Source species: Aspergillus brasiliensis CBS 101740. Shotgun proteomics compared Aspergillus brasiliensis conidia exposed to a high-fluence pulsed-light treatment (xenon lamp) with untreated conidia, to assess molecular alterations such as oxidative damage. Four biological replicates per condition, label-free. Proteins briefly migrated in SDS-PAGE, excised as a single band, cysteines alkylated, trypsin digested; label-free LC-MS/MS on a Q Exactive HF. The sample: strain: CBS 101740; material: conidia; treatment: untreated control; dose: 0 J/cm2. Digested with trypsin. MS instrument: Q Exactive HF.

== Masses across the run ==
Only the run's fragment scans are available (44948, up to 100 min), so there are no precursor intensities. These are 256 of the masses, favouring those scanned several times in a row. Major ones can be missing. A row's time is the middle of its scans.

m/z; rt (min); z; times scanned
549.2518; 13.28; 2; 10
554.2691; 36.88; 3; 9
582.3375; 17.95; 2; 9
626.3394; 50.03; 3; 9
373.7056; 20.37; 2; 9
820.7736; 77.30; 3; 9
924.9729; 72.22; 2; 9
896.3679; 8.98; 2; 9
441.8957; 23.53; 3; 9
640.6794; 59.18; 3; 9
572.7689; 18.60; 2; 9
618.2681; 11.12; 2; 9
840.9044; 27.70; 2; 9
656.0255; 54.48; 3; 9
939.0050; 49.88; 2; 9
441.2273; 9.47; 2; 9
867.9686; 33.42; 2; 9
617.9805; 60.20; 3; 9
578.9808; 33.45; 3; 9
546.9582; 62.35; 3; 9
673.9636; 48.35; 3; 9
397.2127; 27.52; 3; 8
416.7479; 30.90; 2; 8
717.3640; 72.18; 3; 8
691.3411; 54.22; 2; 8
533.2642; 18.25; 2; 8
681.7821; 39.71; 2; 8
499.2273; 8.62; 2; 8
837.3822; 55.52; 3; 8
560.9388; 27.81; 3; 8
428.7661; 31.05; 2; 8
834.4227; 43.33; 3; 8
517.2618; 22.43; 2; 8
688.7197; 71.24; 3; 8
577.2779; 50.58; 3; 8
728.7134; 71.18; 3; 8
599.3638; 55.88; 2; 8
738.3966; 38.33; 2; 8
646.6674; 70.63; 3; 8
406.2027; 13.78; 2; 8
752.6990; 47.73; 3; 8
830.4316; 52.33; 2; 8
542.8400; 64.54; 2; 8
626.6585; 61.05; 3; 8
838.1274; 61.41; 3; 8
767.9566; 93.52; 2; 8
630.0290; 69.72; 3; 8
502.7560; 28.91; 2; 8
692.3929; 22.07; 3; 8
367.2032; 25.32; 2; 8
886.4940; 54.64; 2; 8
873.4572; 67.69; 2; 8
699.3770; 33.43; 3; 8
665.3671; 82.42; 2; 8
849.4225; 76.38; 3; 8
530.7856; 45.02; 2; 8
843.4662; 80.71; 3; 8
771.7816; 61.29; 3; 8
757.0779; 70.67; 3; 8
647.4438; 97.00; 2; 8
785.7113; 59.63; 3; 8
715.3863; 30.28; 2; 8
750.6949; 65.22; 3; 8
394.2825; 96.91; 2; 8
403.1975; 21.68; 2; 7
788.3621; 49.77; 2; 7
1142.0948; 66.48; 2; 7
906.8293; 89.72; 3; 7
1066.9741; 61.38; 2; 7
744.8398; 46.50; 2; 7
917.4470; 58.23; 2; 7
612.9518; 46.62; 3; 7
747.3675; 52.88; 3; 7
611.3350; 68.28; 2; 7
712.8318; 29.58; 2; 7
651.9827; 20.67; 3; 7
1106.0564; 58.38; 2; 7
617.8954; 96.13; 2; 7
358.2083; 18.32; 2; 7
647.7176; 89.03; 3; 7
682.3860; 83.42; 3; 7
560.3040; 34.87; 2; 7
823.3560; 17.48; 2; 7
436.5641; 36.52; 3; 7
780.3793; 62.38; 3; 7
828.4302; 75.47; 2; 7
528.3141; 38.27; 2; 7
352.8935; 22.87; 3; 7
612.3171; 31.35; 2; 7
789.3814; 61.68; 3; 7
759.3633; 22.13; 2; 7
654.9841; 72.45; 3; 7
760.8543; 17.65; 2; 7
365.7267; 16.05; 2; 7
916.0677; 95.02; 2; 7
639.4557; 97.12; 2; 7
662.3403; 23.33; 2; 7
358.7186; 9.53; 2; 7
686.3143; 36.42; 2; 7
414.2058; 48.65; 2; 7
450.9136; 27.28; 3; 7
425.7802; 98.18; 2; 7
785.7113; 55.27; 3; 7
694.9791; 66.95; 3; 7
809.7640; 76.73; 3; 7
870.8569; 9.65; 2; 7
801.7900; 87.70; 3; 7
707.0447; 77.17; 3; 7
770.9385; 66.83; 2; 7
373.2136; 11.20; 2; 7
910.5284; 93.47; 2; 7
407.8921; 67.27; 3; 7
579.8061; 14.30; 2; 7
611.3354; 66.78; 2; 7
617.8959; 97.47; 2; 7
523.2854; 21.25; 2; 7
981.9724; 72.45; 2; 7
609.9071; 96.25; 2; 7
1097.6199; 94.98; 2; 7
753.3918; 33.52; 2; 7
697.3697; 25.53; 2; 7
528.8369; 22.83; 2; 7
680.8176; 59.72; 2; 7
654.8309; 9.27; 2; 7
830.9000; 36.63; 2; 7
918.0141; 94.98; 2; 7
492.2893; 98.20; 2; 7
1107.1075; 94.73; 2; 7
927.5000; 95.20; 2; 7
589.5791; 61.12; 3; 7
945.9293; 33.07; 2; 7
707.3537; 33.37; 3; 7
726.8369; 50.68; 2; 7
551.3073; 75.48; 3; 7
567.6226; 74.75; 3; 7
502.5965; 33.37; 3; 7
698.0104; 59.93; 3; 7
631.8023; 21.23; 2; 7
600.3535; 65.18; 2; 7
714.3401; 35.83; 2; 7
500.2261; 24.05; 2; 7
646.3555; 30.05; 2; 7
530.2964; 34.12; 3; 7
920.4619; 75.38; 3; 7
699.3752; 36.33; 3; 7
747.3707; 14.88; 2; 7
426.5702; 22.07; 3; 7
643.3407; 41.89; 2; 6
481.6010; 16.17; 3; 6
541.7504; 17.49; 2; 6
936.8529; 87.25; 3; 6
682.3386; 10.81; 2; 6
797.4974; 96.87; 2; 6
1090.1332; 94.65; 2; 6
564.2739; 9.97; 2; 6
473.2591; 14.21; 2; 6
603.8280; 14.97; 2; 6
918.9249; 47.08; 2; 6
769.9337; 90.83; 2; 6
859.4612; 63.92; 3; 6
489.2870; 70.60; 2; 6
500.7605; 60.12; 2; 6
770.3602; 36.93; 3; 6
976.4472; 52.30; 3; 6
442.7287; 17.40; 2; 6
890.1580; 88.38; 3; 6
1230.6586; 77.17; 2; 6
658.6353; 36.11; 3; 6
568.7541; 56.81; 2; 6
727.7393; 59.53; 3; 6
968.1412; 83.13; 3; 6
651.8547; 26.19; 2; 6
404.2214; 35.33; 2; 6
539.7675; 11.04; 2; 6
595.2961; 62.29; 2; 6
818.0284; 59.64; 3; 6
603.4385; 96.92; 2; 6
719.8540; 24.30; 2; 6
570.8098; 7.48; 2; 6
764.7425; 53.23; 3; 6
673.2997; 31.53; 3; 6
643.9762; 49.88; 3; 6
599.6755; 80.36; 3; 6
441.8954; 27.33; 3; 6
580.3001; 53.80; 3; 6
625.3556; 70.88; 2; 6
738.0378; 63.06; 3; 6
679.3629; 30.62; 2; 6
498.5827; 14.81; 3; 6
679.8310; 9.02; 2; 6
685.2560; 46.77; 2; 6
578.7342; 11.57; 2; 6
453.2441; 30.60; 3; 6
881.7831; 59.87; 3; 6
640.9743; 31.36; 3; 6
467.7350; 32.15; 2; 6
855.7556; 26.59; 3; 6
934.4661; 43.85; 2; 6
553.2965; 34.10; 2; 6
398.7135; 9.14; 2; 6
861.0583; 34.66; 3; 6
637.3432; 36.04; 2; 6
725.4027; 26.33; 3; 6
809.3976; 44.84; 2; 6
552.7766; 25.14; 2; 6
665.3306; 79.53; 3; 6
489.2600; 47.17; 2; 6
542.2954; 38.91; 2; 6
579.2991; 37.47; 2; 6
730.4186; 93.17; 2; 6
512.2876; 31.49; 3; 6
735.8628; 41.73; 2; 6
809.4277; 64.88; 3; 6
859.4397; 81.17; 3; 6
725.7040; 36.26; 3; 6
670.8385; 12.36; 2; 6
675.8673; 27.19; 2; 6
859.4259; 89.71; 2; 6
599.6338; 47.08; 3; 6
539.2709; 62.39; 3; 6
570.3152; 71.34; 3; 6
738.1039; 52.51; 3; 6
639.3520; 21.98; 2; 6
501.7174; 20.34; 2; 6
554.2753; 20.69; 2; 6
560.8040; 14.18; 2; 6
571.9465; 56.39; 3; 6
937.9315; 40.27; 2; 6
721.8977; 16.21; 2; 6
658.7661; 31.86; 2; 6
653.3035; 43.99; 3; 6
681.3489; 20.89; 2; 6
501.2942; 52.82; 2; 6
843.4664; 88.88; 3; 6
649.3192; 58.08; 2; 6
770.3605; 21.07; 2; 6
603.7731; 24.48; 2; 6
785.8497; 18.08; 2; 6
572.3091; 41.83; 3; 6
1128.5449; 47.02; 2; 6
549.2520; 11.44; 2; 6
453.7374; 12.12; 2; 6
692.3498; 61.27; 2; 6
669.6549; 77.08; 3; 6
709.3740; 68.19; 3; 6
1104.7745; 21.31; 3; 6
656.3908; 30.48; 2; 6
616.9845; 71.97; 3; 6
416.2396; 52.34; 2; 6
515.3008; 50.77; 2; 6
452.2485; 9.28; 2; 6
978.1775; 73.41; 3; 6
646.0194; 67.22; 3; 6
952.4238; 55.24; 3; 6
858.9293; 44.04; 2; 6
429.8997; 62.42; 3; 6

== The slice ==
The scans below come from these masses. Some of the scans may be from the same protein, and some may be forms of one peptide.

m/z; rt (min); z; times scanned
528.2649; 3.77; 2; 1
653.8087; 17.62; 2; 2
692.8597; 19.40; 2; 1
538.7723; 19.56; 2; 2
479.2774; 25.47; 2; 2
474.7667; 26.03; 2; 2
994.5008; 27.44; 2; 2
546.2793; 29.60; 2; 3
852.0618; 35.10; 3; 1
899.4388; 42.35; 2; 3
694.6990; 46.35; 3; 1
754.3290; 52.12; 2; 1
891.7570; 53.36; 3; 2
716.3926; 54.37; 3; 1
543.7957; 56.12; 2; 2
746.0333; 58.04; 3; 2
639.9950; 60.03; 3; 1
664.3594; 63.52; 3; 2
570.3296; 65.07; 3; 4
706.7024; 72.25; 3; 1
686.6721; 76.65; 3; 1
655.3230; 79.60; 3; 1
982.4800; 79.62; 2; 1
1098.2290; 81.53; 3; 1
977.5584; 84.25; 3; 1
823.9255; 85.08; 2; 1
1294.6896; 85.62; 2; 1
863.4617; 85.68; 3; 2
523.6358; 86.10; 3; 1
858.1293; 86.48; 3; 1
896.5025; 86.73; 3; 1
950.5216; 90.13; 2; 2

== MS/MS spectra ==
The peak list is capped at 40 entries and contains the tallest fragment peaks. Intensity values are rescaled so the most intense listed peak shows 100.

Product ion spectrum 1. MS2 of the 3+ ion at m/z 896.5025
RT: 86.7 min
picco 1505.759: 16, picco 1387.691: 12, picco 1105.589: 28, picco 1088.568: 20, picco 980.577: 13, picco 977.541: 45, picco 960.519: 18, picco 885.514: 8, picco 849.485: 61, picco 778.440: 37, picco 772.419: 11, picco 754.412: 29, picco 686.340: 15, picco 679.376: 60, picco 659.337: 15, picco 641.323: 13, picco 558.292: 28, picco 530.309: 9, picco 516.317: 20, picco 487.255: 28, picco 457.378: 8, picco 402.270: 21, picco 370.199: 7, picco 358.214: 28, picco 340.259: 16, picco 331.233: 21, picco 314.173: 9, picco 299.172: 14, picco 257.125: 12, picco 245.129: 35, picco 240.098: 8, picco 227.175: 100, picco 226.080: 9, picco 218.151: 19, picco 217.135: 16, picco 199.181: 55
Plausible peptides: {"LLLPFLEATLATGNQQQAVYNALAK": 0.90}
Fragment ions:
* 199.181 = a_2+
* 217.135 = internal PF-CO
* 218.151 = y_2+
* 227.175 = b_2+
* 245.129 = internal PF
* 257.125 = internal QQ
* 299.172 = internal QAV
* 331.233 = y_3+
* 340.259 = b_3+
* 358.214 = internal LPF
* 402.270 = y_4+
* 487.255 = internal PFLE
* 516.317 = y_5+
* 558.292 = internal PFLEA
* 659.337 = internal PFLEAT
* 679.376 = y_6+
* 778.440 = y_7+
* 849.485 = y_8+
* 960.519 = y_9-NH3+
* 977.541 = y_9+
* 980.577 = b_9-H2O+
* 1088.568 = y_10-NH3+
* 1105.589 = y_10+
* 1387.691 = y_13-NH3+
* 1505.759 = y_14+

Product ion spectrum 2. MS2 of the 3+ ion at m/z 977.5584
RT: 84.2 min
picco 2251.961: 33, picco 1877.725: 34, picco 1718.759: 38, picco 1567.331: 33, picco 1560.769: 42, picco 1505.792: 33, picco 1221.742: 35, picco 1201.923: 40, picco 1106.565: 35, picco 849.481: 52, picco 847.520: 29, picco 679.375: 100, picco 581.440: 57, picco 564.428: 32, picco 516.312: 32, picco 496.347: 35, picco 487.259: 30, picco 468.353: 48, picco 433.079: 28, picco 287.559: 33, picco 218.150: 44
Plausible peptides: {"LKLLLPFLEATLATGNQQQAVYNALAK at M+2": 0.85}
Fragment ions:
* 218.150 = y_2+
* 468.353 = b_4+
* 516.312 = y_5+
* 581.440 = b_5+
* 679.375 = y_6+
* 849.481 = y_8+

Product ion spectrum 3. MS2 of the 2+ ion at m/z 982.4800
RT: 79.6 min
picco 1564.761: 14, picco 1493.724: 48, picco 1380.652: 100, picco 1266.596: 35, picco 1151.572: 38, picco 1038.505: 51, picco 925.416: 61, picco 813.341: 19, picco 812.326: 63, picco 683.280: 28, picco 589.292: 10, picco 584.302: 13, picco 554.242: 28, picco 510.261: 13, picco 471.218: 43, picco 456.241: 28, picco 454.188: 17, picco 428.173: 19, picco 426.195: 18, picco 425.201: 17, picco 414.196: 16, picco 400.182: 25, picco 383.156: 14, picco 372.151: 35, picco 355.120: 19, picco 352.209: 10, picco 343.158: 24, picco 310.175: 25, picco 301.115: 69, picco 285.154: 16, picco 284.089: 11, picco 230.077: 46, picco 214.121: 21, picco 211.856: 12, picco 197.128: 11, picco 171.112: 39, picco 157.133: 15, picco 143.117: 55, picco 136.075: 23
Plausible peptides: {"AVNDAINDLLIEEEDYK": 0.99}
Fragment ions:
* 136.075 = imm. Y
* 143.117 = a_2+
* 171.112 = b_2+
* 230.077 = internal ND
* 285.154 = b_3+
* 301.115 = internal NDA
* 310.175 = y_2+
* 343.158 = internal IND
* 383.156 = b_4-NH3+
* 400.182 = b_4+
* 414.196 = internal NDAI
* 425.201 = y_3+
* 454.188 = b_5-NH3+
* 456.241 = internal INDL
* 471.218 = b_5+
* 554.242 = y_4+
* 584.302 = b_6+
* 683.280 = y_5+
* 812.326 = y_6+
* 925.416 = y_7+
* 1038.505 = y_8+
* 1151.572 = y_9+
* 1266.596 = y_10+
* 1380.652 = y_11+
* 1493.724 = y_12+
* 1564.761 = y_13+

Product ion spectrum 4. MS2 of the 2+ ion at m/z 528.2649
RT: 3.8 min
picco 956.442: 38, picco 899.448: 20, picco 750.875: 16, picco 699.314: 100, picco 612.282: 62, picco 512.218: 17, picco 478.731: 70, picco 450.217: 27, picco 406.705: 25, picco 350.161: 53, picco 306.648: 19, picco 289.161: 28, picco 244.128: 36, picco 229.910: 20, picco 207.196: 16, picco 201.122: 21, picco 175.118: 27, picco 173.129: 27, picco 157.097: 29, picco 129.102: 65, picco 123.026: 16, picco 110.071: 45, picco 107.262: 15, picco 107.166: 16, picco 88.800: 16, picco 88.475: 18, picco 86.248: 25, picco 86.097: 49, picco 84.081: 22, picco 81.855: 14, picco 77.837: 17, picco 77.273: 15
Plausible peptides: {"VGSLSGHENR": 0.99}
Fragment ions:
* 86.097 = imm. L/I
* 110.071 = imm. H
* 129.102 = a_2+
* 157.097 = b_2+
* 173.129 = internal SL-CO
* 175.118 = y_1+
* 201.122 = internal SL
* 244.128 = b_3+
* 289.161 = y_2+
* 306.648 = y_5++
* 350.161 = y_6++
* 406.705 = y_7++
* 450.217 = y_8++
* 478.731 = y_9++
* 612.282 = y_5+
* 699.314 = y_6+
* 956.442 = y_9+

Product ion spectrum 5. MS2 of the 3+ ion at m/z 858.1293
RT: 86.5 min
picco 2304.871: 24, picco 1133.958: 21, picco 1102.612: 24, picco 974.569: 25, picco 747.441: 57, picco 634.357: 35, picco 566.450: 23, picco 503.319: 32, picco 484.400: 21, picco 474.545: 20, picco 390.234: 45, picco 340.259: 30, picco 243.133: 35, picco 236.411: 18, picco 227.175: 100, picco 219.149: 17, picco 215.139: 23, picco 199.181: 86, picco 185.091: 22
Plausible peptides: {"IILEPSPFSDNGSLQNLLMLTAAK": 0.90}
Fragment ions:
* 185.091 = internal PS
* 199.181 = a_2+
* 215.139 = internal LT
* 227.175 = b_2+
* 243.133 = internal LE
* 340.259 = b_3+
* 390.234 = y_4+
* 503.319 = y_5+
* 634.357 = y_6+
* 747.441 = y_7+
* 974.569 = y_9+

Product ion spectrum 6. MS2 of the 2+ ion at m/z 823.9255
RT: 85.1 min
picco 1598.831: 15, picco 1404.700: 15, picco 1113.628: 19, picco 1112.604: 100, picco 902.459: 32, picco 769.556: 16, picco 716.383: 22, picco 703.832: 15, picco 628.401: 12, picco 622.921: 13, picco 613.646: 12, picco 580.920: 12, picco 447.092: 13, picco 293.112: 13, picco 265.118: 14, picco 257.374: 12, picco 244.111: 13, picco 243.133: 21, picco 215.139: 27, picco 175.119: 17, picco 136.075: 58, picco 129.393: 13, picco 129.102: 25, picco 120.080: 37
Plausible peptides: {"ELYEPLWDELLAR": 0.90}
Fragment ions:
* 136.075 = imm. Y
* 175.119 = y_1+
* 215.139 = a_2+
* 243.133 = b_2+
* 265.118 = internal YE-CO
* 293.112 = internal YE
* 716.383 = y_6+
* 902.459 = y_7+
* 1112.604 = y_9+
* 1404.700 = y_11+

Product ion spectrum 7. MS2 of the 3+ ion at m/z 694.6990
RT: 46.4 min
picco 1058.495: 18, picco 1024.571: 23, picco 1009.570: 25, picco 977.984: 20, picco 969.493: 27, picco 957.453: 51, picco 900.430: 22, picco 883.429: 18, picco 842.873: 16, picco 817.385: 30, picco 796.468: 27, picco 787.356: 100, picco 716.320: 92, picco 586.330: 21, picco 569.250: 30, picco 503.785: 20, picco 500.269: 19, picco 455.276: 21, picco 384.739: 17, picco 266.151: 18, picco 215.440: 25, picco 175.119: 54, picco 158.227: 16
Plausible peptides: {"KTLREPAIDTGLAFC[Carbamidomethyl]YAR": 0.99}
Fragment ions:
* 175.119 = y_1+
* 455.276 = b_8++
* 503.785 = b_9-H2O++
* 569.250 = y_4+
* 716.320 = y_5+
* 787.356 = y_6+
* 796.468 = b_7+
* 883.429 = y_7-NH3+
* 900.430 = y_7+
* 957.453 = y_8+
* 1024.571 = b_9+
* 1058.495 = y_9+

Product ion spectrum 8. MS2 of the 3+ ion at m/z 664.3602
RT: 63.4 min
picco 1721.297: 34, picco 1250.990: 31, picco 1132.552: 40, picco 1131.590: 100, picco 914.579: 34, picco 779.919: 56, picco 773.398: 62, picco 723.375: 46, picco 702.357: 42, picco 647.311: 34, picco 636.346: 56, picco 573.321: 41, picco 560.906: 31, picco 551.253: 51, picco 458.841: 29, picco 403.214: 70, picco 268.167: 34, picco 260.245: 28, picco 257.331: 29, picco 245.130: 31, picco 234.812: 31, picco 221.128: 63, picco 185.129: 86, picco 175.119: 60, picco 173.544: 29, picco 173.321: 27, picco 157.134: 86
Plausible peptides: {"ALTFLTNVTEKAEAVPMR": 0.99}
Fragment ions:
* 157.134 = a_2+
* 175.119 = y_1+
* 185.129 = b_2+
* 268.167 = b_3-H2O+
* 403.214 = y_3+
* 573.321 = y_5+
* 636.346 = b_12-H2O++
* 702.357 = y_6+
* 723.375 = y_13++
* 773.398 = y_7+
* 779.919 = y_14++
* 1131.590 = y_10+

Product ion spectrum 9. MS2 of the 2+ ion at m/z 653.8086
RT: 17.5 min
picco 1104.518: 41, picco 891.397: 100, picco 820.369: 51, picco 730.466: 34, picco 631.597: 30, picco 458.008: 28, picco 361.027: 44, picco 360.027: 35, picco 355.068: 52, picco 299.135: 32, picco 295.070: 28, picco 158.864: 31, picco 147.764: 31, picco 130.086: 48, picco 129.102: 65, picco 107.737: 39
Plausible peptides: {"TTNVADVEASGDK": 0.90}
Fragment ions:
* 129.102 = y_1-H2O+
* 130.086 = y_1-NH3+
* 299.135 = b_3-H2O+
* 820.369 = y_8+
* 891.397 = y_9+
* 1104.518 = y_11+

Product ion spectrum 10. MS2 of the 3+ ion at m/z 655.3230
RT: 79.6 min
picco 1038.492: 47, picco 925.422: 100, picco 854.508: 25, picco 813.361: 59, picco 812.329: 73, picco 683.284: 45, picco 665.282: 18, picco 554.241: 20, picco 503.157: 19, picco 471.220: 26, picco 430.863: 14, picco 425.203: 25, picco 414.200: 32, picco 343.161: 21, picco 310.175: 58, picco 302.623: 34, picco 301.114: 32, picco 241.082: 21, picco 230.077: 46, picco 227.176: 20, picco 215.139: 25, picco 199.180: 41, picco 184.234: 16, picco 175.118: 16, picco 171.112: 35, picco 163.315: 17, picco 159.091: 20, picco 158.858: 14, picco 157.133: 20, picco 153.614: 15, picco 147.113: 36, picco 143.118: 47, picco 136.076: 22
Same neutral mass as scan 3, in a different charge state and at about the same time. Recurring here: that scan's b_5+, y_2+, y_3+, y_4+, y_5+, y_6+, y_7+ and y_8+.
Plausible peptides: {"AVNDAINDLLIEEEDYK": 0.99}
Fragment ions:
* 136.076 = imm. Y
* 143.118 = a_2+
* 147.113 = y_1+
* 171.112 = b_2+
* 199.180 = internal LL-CO
* 227.176 = internal LL
* 230.077 = internal ND
* 301.114 = internal NDA
* 310.175 = y_2+
* 343.161 = internal IND
* 414.200 = internal NDAI
* 425.203 = y_3+
* 471.220 = b_5+
* 554.241 = y_4+
* 665.282 = y_5-H2O+
* 683.284 = y_5+
* 812.329 = y_6+
* 813.361 = b_8+
* 925.422 = y_7+
* 1038.492 = y_8+

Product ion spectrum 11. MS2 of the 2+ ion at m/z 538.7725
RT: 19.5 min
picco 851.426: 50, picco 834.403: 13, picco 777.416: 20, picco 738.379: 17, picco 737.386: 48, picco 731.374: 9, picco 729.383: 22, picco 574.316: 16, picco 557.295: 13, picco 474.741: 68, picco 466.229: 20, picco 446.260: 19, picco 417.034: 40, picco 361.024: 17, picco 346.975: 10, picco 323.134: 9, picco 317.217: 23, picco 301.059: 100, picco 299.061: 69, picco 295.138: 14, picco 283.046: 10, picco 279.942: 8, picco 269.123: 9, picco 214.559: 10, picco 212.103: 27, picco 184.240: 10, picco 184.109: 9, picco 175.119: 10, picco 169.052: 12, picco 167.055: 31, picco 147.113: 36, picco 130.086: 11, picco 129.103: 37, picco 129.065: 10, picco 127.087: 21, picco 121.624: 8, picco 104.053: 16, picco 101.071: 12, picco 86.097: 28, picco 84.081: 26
Plausible peptides: {"AGPNYQEGLK": 0.99}
Fragment ions:
* 84.081 = imm. K-NH3
* 86.097 = imm. L/I
* 101.071 = a_2+
* 129.065 = b_2+
* 129.103 = y_1-H2O+
* 130.086 = y_1-NH3+
* 147.113 = y_1+
* 184.109 = internal PN-CO
* 212.103 = internal PN
* 269.123 = internal GPN
* 317.217 = y_3+
* 323.134 = b_4-NH3+
* 446.260 = y_4+
* 466.229 = y_8-NH3++
* 474.741 = y_8++
* 557.295 = y_5-NH3+
* 574.316 = y_5+
* 737.386 = y_6+
* 834.403 = y_7-NH3+
* 851.426 = y_7+

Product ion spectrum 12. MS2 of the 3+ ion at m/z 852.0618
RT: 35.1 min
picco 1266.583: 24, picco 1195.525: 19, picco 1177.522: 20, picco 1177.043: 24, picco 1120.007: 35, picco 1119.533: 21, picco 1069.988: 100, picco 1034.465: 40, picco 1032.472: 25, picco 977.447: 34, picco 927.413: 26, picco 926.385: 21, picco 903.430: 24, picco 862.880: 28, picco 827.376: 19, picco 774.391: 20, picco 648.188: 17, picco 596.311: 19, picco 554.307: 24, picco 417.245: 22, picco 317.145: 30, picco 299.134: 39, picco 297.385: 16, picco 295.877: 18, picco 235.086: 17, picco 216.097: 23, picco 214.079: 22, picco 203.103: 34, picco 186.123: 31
Plausible peptides: {"TTNVADVEASGDKAYEEGYHQAAK": 0.99}
Fragment ions:
* 203.103 = b_2+
* 216.097 = internal TN
* 299.134 = b_3-H2O+
* 317.145 = b_3+
* 417.245 = y_4+
* 554.307 = y_5+
* 774.391 = y_7+
* 827.376 = y_15++
* 862.880 = y_16++
* 903.430 = y_8+
* 927.413 = y_17++
* 1032.472 = y_9+
* 1034.465 = y_19++
* 1069.988 = y_20++
* 1119.533 = y_21++
* 1177.522 = y_10-H2O+
* 1195.525 = y_10+
* 1266.583 = y_11+

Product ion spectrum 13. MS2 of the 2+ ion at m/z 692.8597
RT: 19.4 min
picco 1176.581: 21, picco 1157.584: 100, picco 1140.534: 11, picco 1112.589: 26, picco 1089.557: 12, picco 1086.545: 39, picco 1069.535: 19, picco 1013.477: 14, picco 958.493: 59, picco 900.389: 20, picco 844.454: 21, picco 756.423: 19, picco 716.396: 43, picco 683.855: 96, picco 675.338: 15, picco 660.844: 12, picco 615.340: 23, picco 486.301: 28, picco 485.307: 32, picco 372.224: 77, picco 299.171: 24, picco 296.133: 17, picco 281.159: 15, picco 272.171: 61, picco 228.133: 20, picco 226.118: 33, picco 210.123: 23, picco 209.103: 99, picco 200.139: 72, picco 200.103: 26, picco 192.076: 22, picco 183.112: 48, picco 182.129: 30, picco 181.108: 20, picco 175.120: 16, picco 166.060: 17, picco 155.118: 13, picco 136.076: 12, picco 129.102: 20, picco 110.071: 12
Plausible peptides: {"QVAQNQTETLPR": 0.99}
Fragment ions:
* 175.120 = y_1+
* 200.103 = internal AQ
* 200.139 = a_2+
* 210.123 = b_2-H2O+
* 228.133 = b_2+
* 272.171 = y_2+
* 281.159 = b_3-H2O+
* 299.171 = b_3+
* 486.301 = y_4+
* 615.340 = y_5+
* 683.855 = precursor-H2O++
* 716.396 = y_6+
* 844.454 = y_7+
* 958.493 = y_8+
* 1069.535 = y_9-NH3+
* 1086.545 = y_9+
* 1157.584 = y_10+
Probably mixed in: AHSSM[Oxidation]VGVDLPQK, 2+, precursor 692.85. Ions: b_2+ 209.103, b_3+ 296.133, y_3+ 372.224, y_4+ 485.307, y_7+ 756.423, b_9+ 900.389, y_10+ 1089.557, y_11+ 1176.581

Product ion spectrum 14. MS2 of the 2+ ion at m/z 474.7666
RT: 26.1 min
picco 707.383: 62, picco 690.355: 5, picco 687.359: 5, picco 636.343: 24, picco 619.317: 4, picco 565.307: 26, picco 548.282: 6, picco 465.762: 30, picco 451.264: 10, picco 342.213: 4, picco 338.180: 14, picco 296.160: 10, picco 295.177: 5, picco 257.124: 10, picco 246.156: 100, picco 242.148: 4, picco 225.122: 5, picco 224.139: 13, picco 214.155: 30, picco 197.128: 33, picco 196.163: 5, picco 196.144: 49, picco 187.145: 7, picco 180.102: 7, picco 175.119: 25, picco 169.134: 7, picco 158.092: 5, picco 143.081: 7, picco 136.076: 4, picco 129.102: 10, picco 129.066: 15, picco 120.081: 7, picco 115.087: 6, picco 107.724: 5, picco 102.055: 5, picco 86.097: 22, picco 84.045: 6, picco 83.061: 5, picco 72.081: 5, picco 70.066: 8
Plausible peptides: {"QIAANIYR": 0.99}
Fragment ions:
* 84.045 = imm. Q-NH3
* 86.097 = imm. L/I
* 115.087 = internal AA-CO
* 136.076 = imm. Y
* 143.081 = internal AA
* 158.092 = y_1-NH3+
* 175.119 = y_1+
* 214.155 = a_2+
* 224.139 = b_2-H2O+
* 225.122 = b_2-NH3+
* 242.148 = b_2+
* 257.124 = internal AAN
* 295.177 = b_3-H2O+
* 296.160 = b_3-NH3+
* 338.180 = y_2+
* 451.264 = y_3+
* 465.762 = precursor-H2O++
* 548.282 = y_4-NH3+
* 565.307 = y_4+
* 619.317 = y_5-NH3+
* 636.343 = y_5+
* 690.355 = y_6-NH3+
* 707.383 = y_6+

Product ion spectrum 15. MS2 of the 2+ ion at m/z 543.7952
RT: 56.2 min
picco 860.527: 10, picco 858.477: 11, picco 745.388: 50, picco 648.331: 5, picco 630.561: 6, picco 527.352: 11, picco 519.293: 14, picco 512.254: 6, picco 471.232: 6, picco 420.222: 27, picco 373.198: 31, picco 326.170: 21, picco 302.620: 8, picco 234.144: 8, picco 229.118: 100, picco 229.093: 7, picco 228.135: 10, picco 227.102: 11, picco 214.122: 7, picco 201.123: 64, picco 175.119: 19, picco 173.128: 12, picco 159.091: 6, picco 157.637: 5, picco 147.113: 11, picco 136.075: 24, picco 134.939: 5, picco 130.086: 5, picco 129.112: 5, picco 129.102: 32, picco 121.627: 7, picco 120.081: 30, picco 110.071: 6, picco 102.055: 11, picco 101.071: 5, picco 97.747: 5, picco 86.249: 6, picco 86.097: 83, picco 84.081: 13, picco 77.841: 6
Plausible peptides: {"VELPEVWSK": 0.99}
Fragment ions:
* 84.081 = imm. K-NH3
* 86.097 = imm. L/I
* 102.055 = imm. E
* 129.102 = y_1-H2O+
* 130.086 = y_1-NH3+
* 147.113 = y_1+
* 159.091 = imm. W
* 201.123 = a_2+
* 227.102 = internal PE
* 229.118 = b_2+
* 234.144 = y_2+
* 326.170 = internal PEV
* 373.198 = y_6++
* 420.222 = y_3+
* 519.293 = y_4+
* 648.331 = y_5+
* 745.388 = y_6+
* 858.477 = y_7+

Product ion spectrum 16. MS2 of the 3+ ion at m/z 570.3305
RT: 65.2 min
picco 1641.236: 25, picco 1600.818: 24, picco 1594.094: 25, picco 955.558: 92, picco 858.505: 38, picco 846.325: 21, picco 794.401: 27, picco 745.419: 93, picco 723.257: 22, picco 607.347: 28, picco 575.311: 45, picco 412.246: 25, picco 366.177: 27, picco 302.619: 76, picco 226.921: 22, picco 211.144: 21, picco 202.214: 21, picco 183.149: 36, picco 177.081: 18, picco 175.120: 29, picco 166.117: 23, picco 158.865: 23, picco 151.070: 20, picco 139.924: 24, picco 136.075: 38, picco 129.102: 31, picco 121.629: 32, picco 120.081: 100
Plausible peptides: {"KIDLHFPLGLEVTAR": 0.90}
Fragment ions:
* 120.081 = imm. F
* 175.120 = y_1+
* 183.149 = internal PL-CO
* 211.144 = internal PL
* 366.177 = internal DLH
* 575.311 = y_5+
* 607.347 = b_5+
* 745.419 = y_7+
* 858.505 = y_8+
* 955.558 = y_9+

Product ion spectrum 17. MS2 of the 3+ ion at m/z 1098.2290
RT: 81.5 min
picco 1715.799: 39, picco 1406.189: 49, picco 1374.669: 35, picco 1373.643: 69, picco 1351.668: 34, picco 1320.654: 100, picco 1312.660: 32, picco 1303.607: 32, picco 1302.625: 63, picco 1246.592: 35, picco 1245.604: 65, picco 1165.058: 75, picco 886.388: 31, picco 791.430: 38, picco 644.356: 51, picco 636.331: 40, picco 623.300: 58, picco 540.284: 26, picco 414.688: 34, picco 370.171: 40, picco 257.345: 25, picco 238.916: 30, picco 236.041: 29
Plausible peptides: {"SPANLGLPTLPSSDKVNIDAGPPMEFPAPFGR": 0.90}
Fragment ions:
* 370.171 = b_4+
* 540.284 = b_6+
* 623.300 = y_11++
* 636.331 = b_7-NH3+
* 644.356 = y_6+
* 791.430 = y_7+
* 1165.058 = y_22++
* 1245.604 = y_11+
* 1302.625 = y_12+
* 1320.654 = y_25++
* 1373.643 = y_13+
* 1715.799 = y_16+

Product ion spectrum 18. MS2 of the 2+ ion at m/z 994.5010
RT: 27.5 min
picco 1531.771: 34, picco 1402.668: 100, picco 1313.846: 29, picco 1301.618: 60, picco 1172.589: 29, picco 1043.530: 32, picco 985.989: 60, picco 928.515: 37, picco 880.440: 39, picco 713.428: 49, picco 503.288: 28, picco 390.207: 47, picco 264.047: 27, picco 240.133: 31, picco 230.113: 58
Plausible peptides: {"EVTQKTEEDNTPILGGTR": 0.99}
Fragment ions:
* 230.113 = internal TQ
* 390.207 = y_4+
* 503.288 = y_5+
* 713.428 = y_7+
* 880.440 = y_16++
* 928.515 = y_9+
* 985.989 = precursor-NH3++
* 1043.530 = y_10+
* 1172.589 = y_11+
* 1301.618 = y_12+
* 1402.668 = y_13+

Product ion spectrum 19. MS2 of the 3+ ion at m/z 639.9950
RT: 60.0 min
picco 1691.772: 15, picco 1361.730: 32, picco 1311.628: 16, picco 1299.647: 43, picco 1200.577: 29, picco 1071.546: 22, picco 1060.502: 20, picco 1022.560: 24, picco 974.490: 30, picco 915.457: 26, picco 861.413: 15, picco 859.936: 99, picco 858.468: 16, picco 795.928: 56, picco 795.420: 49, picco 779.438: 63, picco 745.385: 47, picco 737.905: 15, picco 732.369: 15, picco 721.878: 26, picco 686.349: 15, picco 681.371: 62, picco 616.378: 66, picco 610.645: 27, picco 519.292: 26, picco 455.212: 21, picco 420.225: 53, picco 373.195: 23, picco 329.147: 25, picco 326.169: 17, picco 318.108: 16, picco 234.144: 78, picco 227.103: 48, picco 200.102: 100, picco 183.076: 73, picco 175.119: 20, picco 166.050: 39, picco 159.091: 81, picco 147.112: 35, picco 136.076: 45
Against scan 15, this peptide measures about 831.39 Da heavier. Shared peaks include scan 15's y_1+, y_2+, y_3+, y_4+, y_6+, y_6++ and y_7+. Moved by the same mass: that scan's b_2+ to 1060.502 (b_9+ here).
Plausible peptides: {"AQEFAERVELPEVWSK": 0.99}
Fragment ions:
* 147.112 = y_1+
* 159.091 = imm. W
* 183.076 = b_2-NH3+
* 200.102 = b_2+
* 227.103 = internal PE
* 234.144 = y_2+
* 326.169 = internal PEV
* 329.147 = b_3+
* 373.195 = y_6++
* 420.225 = y_3+
* 519.292 = y_4+
* 721.878 = y_12++
* 745.385 = y_6+
* 795.420 = y_13++
* 795.928 = y_13++ iso1
* 858.468 = y_7+
* 859.936 = y_14++
* 915.457 = y_15-NH3++
* 1060.502 = b_9+

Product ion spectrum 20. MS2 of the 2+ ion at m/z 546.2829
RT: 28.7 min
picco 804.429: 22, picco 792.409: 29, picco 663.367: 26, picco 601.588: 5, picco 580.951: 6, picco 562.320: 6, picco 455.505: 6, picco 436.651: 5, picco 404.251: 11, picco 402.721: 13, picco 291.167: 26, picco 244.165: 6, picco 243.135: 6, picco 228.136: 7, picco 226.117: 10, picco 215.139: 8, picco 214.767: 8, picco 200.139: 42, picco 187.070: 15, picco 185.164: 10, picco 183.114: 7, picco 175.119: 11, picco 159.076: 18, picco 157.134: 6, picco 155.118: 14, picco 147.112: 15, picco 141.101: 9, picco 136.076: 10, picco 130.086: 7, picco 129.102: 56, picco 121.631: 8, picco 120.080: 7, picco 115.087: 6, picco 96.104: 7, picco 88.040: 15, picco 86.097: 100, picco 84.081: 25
Plausible peptides: {"DAIETSAISGK": 0.99}
Fragment ions:
* 84.081 = imm. K-NH3
* 86.097 = imm. L/I
* 88.040 = a_1+
* 129.102 = y_1-H2O+
* 130.086 = y_1-NH3+
* 147.112 = y_1+
* 159.076 = a_2+
* 187.070 = b_2+
* 215.139 = internal IE-CO
* 243.135 = internal IE
* 291.167 = y_3+
* 404.251 = y_4+
* 562.320 = y_6+
* 663.367 = y_7+
* 792.409 = y_8+

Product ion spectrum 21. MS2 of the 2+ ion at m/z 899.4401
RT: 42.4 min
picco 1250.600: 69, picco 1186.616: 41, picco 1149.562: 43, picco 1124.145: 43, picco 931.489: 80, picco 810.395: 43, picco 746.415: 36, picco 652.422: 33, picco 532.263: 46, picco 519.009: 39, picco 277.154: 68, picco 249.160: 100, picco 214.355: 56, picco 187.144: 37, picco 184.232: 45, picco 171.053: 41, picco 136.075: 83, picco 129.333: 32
Plausible peptides: {"YIEAATAM[Oxidation]GQITEVER": 0.90}
Fragment ions:
* 136.075 = imm. Y
* 249.160 = a_2+
* 277.154 = b_2+
* 532.263 = y_4+
* 746.415 = y_6+
* 931.489 = y_8+
* 1149.562 = y_10+
* 1250.600 = y_11+

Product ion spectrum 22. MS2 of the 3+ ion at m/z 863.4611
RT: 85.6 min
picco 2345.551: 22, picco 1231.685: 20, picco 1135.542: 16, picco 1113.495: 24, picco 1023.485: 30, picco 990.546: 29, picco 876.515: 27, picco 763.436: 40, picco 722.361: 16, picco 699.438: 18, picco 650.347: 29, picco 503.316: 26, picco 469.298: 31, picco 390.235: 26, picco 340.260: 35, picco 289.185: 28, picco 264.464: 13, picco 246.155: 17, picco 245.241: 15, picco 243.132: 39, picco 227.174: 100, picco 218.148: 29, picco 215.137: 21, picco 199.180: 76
Relative to scan 5, the neutral mass is about 16.00 Da heavier. The peaks in common include that scan's b_2+, b_3+, y_4+ and y_5+. Shifted by that mass: that scan's y_6+ to 650.347, y_7+ to 763.436, y_9+ to 990.546.
Plausible peptides: {"IILEPSPFSDNGSLQNLLM[Oxidation]LTAAK": 0.99}
Fragment ions:
* 199.180 = a_2+
* 215.137 = internal LT
* 218.148 = y_2+
* 227.174 = b_2+
* 243.132 = internal LE
* 289.185 = y_3+
* 340.260 = b_3+
* 390.235 = y_4+
* 469.298 = b_4+
* 503.316 = y_5+
* 650.347 = y_6+
* 699.438 = y_7-CH4SO+
* 763.436 = y_7+
* 876.515 = y_8+
* 990.546 = y_9+
* 1231.685 = y_11+

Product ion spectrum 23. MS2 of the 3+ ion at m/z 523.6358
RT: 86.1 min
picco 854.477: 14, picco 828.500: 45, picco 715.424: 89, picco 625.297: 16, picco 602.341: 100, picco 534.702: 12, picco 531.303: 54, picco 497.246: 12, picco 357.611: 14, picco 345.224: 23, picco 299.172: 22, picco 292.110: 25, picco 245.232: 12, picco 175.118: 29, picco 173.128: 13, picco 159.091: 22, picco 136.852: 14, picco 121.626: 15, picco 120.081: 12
Plausible peptides: {"GGNTLAQVLIAWGLR": 0.90}
Fragment ions:
* 159.091 = imm. W
* 175.118 = y_1+
* 299.172 = internal AQV
* 345.224 = y_3+
* 531.303 = y_4+
* 602.341 = y_5+
* 625.297 = b_7-NH3+
* 715.424 = y_6+
* 828.500 = y_7+
* 854.477 = b_9+

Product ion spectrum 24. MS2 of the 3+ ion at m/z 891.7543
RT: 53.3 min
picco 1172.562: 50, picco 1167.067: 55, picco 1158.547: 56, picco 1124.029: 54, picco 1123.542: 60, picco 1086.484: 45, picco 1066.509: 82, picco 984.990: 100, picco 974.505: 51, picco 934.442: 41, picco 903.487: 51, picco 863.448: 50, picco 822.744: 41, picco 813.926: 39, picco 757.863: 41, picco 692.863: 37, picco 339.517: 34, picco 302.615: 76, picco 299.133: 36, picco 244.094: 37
Plausible peptides: {"AGDPSNYNEVIETATHAGKDEDLVK": 0.90}
Fragment ions:
* 244.094 = b_3+
* 299.133 = internal PSN
* 692.863 = y_13++
* 813.926 = y_15++
* 863.448 = y_16++
* 903.487 = y_8+
* 974.505 = y_9+
* 984.990 = y_18++
* 1066.509 = y_19++
* 1123.542 = y_20++
* 1158.547 = y_21-NH3++
* 1167.067 = y_21++

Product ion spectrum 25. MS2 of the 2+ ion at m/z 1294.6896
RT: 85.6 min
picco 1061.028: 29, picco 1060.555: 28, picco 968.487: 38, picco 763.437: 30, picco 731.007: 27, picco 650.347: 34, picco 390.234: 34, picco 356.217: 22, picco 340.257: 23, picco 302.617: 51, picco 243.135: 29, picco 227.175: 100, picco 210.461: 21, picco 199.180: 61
The same neutral mass as scan 22, at another charge and at about the same time. Shared peaks include that scan's b_2+, b_3+, y_4+, y_6+ and y_7+.
Plausible peptides: {"IILEPSPFSDNGSLQNLLM[Oxidation]LTAAK": 0.90}
Fragment ions:
* 199.180 = a_2+
* 227.175 = b_2+
* 243.135 = internal LE
* 340.257 = b_3+
* 356.217 = internal ILE
* 390.234 = y_4+
* 650.347 = y_6+
* 763.437 = y_7+
* 968.487 = y_18++
* 1060.555 = y_20++

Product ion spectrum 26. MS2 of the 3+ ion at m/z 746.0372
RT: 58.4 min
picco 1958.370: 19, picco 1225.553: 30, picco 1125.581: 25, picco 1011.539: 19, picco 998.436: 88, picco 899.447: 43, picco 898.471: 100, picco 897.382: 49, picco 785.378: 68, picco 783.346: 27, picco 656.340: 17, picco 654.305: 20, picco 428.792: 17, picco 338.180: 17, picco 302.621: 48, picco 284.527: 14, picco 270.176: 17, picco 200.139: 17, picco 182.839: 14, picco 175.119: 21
Plausible peptides: {"KGQNDLELINITNENAMYR": 0.99}
Fragment ions:
* 175.119 = y_1+
* 338.180 = y_2+
* 654.305 = y_5+
* 656.340 = b_6+
* 783.346 = y_6+
* 785.378 = b_7+
* 897.382 = y_7+
* 898.471 = b_8+
* 998.436 = y_8+
* 1011.539 = b_9+
* 1125.581 = b_10+
* 1225.553 = y_10+

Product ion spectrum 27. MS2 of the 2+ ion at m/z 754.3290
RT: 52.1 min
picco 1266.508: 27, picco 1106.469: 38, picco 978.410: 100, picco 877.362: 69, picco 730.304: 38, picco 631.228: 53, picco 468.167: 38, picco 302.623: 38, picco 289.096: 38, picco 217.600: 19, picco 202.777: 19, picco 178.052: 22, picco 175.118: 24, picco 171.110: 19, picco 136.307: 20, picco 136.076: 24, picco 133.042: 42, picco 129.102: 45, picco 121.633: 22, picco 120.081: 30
Plausible peptides: unassigned

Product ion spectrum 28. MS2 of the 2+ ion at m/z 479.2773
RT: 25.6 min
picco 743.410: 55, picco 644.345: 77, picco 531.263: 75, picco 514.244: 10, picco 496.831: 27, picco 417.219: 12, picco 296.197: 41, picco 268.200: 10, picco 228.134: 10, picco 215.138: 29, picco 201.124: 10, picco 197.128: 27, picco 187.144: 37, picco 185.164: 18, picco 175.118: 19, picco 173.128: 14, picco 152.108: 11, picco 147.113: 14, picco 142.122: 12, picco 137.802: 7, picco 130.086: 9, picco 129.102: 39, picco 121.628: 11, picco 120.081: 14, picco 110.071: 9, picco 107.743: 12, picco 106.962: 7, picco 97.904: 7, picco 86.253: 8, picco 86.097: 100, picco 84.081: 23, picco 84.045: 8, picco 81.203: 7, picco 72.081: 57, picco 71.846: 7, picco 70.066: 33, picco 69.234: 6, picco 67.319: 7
Plausible peptides: {"LTVLNANGR": 0.99}
Fragment ions:
* 72.081 = imm. V
* 86.097 = imm. L/I
* 173.128 = internal TV-CO
* 175.118 = y_1+
* 187.144 = a_2+
* 197.128 = b_2-H2O+
* 201.124 = internal TV
* 215.138 = b_2+
* 228.134 = internal LN
* 296.197 = b_3-H2O+
* 417.219 = y_4+
* 531.263 = y_5+
* 644.345 = y_6+
* 743.410 = y_7+

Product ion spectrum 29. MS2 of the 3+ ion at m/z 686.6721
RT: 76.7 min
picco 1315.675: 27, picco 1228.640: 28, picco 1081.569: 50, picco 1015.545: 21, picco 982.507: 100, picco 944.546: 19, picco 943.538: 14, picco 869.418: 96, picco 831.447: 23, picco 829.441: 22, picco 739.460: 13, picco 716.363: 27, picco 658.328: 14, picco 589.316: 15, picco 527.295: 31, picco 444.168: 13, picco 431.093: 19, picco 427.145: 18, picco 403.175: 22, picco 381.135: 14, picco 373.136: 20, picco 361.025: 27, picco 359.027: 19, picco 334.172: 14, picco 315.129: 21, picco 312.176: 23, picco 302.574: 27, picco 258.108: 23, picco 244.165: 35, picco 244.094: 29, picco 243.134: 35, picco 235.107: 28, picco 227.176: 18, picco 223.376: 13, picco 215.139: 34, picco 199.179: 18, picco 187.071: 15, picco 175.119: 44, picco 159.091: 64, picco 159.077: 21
Plausible peptides: {"ADQEIWSFVLSENNLHR": 0.99}
Fragment ions:
* 159.077 = a_2+
* 159.091 = imm. W
* 175.119 = y_1+
* 187.071 = b_2+
* 215.139 = internal EI-CO
* 235.107 = internal SF
* 243.134 = internal EI
* 244.094 = internal DQ
* 258.108 = internal QE
* 312.176 = y_2+
* 315.129 = b_3+
* 334.172 = internal SFV
* 373.136 = internal DQE
* 427.145 = b_4-NH3+
* 444.168 = b_4+
* 869.418 = y_7+
* 982.507 = y_8+
* 1081.569 = y_9+
* 1228.640 = y_10+
* 1315.675 = y_11+

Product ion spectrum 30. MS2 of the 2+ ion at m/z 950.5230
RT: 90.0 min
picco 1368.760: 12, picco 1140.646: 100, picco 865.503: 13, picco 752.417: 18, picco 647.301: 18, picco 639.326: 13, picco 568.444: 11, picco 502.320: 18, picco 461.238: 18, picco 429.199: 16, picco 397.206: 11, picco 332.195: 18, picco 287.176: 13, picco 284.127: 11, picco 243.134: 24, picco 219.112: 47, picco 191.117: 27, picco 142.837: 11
Plausible peptides: {"AFLEADLPGELIELLEK": 0.90}
Fragment ions:
* 191.117 = a_2+
* 219.112 = b_2+
* 243.134 = internal LE
* 332.195 = b_3+
* 397.206 = internal ADLP
* 429.199 = internal LEAD
* 461.238 = b_4+
* 502.320 = y_4+
* 647.301 = b_6+
* 1140.646 = y_10+
* 1368.760 = y_12+

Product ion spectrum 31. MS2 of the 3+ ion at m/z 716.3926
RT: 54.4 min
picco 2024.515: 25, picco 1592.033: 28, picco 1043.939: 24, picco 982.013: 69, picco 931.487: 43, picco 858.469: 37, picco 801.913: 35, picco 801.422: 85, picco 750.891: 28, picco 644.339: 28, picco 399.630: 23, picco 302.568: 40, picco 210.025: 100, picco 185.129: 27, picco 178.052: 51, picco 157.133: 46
Against scan 8, this peptide measures about 156.10 Da heavier. Recurring here: that scan's b_2+. Moved by the same mass, divided by the ion's charge: that scan's y_6+ to 858.469 (y_7+ here), y_13++ to 801.422 (y_14++ here).
Plausible peptides: {"ALTFLTNVTEKAEAVPMRR": 0.90}
Fragment ions:
* 157.133 = a_2+
* 185.129 = b_2+
* 644.339 = y_11++
* 750.891 = y_13++
* 801.422 = y_14++
* 858.469 = y_7+
* 931.487 = y_16++
* 982.013 = y_17++

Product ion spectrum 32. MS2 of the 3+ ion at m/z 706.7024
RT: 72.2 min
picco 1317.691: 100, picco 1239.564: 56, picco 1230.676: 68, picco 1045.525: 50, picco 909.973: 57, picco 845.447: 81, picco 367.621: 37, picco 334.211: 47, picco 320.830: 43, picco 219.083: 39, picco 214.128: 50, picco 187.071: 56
Plausible peptides: {"DAIETSAISGKSDVVEDLLR": 0.90}
Fragment ions:
* 187.071 = b_2+
* 845.447 = y_16++
* 909.973 = y_17++
* 1230.676 = y_11+
* 1317.691 = y_12+

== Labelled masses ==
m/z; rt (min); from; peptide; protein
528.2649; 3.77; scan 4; VGSLSGHENR; Uncharacterized protein (A0A1L9U9G7)
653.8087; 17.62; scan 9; TTNVADVEASGDK; Clathrin heavy chain (A0A1L9UI58)
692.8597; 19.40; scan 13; QVAQNQTETLPR; Uncharacterized protein (A0A1L9U9G7)
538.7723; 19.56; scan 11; AGPNYQEGLK; ATP citrate synthase (A0A1L9V0K1)
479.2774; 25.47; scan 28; LTVLNANGR; ATP citrate synthase (A0A1L9V0K1)
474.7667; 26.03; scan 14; QIAANIYR; Clathrin heavy chain (A0A1L9UI58)
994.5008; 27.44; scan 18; EVTQKTEEDNTPILGGTR; Clathrin heavy chain (A0A1L9UI58)
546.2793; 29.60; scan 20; DAIETSAISGK; Clathrin heavy chain (A0A1L9UI58)
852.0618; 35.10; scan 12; TTNVADVEASGDKAYEEGYHQAAK; Clathrin heavy chain (A0A1L9UI58)
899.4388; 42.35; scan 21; YIEAATAM[Oxidation]GQITEVER; Clathrin heavy chain (A0A1L9UI58)
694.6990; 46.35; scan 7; KTLREPAIDTGLAFC[Carbamidomethyl]YAR; Clathrin heavy chain (A0A1L9UI58)
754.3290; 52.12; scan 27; unknown; -
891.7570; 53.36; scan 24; AGDPSNYNEVIETATHAGKDEDLVK; Clathrin heavy chain (A0A1L9UI58)
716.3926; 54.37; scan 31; ALTFLTNVTEKAEAVPMRR; Large ribosomal subunit protein uL22 (A0A1L9URT7)
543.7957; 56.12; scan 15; VELPEVWSK; Clathrin heavy chain (A0A1L9UI58)
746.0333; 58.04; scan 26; KGQNDLELINITNENAMYR; Clathrin heavy chain (A0A1L9UI58)
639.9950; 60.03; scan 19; AQEFAERVELPEVWSK; Clathrin heavy chain (A0A1L9UI58)
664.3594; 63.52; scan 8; ALTFLTNVTEKAEAVPMR; Large ribosomal subunit protein uL22 (A0A1L9URT7)
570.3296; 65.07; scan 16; KIDLHFPLGLEVTAR; DUF6699 domain-containing protein (A0A1L9UR25)
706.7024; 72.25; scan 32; DAIETSAISGKSDVVEDLLR; Clathrin heavy chain (A0A1L9UI58)
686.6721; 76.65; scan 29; ADQEIWSFVLSENNLHR; Clathrin heavy chain (A0A1L9UI58)
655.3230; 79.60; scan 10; AVNDAINDLLIEEEDYK; Clathrin heavy chain (A0A1L9UI58)
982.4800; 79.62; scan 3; AVNDAINDLLIEEEDYK; Clathrin heavy chain (A0A1L9UI58)
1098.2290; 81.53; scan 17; SPANLGLPTLPSSDKVNIDAGPPMEFPAPFGR; ATP citrate synthase (A0A1L9V0K1)
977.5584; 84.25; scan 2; LKLLLPFLEATLATGNQQQAVYNALAK at M+2; Clathrin heavy chain (A0A1L9UI58)
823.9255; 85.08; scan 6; ELYEPLWDELLAR; AB hydrolase-1 domain-containing protein (A0A1L9U2L4)
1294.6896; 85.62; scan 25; IILEPSPFSDNGSLQNLLM[Oxidation]LTAAK; Clathrin heavy chain (A0A1L9UI58)
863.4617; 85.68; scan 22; IILEPSPFSDNGSLQNLLM[Oxidation]LTAAK; Clathrin heavy chain (A0A1L9UI58)
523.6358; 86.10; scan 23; GGNTLAQVLIAWGLR; D-xylose reductase [NAD(P)H] (A0A1L9USV6)
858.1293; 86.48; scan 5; IILEPSPFSDNGSLQNLLMLTAAK; Clathrin heavy chain (A0A1L9UI58)
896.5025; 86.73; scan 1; LLLPFLEATLATGNQQQAVYNALAK; Clathrin heavy chain (A0A1L9UI58)
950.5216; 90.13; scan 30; AFLEADLPGELIELLEK; Clathrin heavy chain (A0A1L9UI58)

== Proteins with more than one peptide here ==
- Scans 1, 2, 3, 5, 7, 9, 10, 12, 14, 15, 18, 19, 20, 21, 22, 24, 25, 26, 29, 30 and 32: 18 peptides of Clathrin heavy chain (ASPBRDRAFT_75887, A0A1L9UI58). These scans cover residues 735-750, 860-886, 928-946, 956-972, 999-1039, 1100-1115, 1136-1160, 1167-1184, 1197-1220, 1467-1483, 1514-1521, 1541-1560 and 1629-1646 of its 1679 residues.
- Scans 4 and 13: 2 peptides of Uncharacterized protein (ASPBRDRAFT_58241, A0A1L9U9G7). These scans cover residues 41-52 and 316-325 of its 352 residues.
- Scans 8 and 31: 2 peptides of Large ribosomal subunit protein uL22 (ASPBRDRAFT_63028, A0A1L9URT7). These scans cover residues 163-181 of its 305 residues.
- Scans 11, 17 and 28: 3 peptides of ATP citrate synthase (ASPBRDRAFT_113999, A0A1L9V0K1). These scans cover residues 265-296, 318-326 and 433-442 of its 485 residues.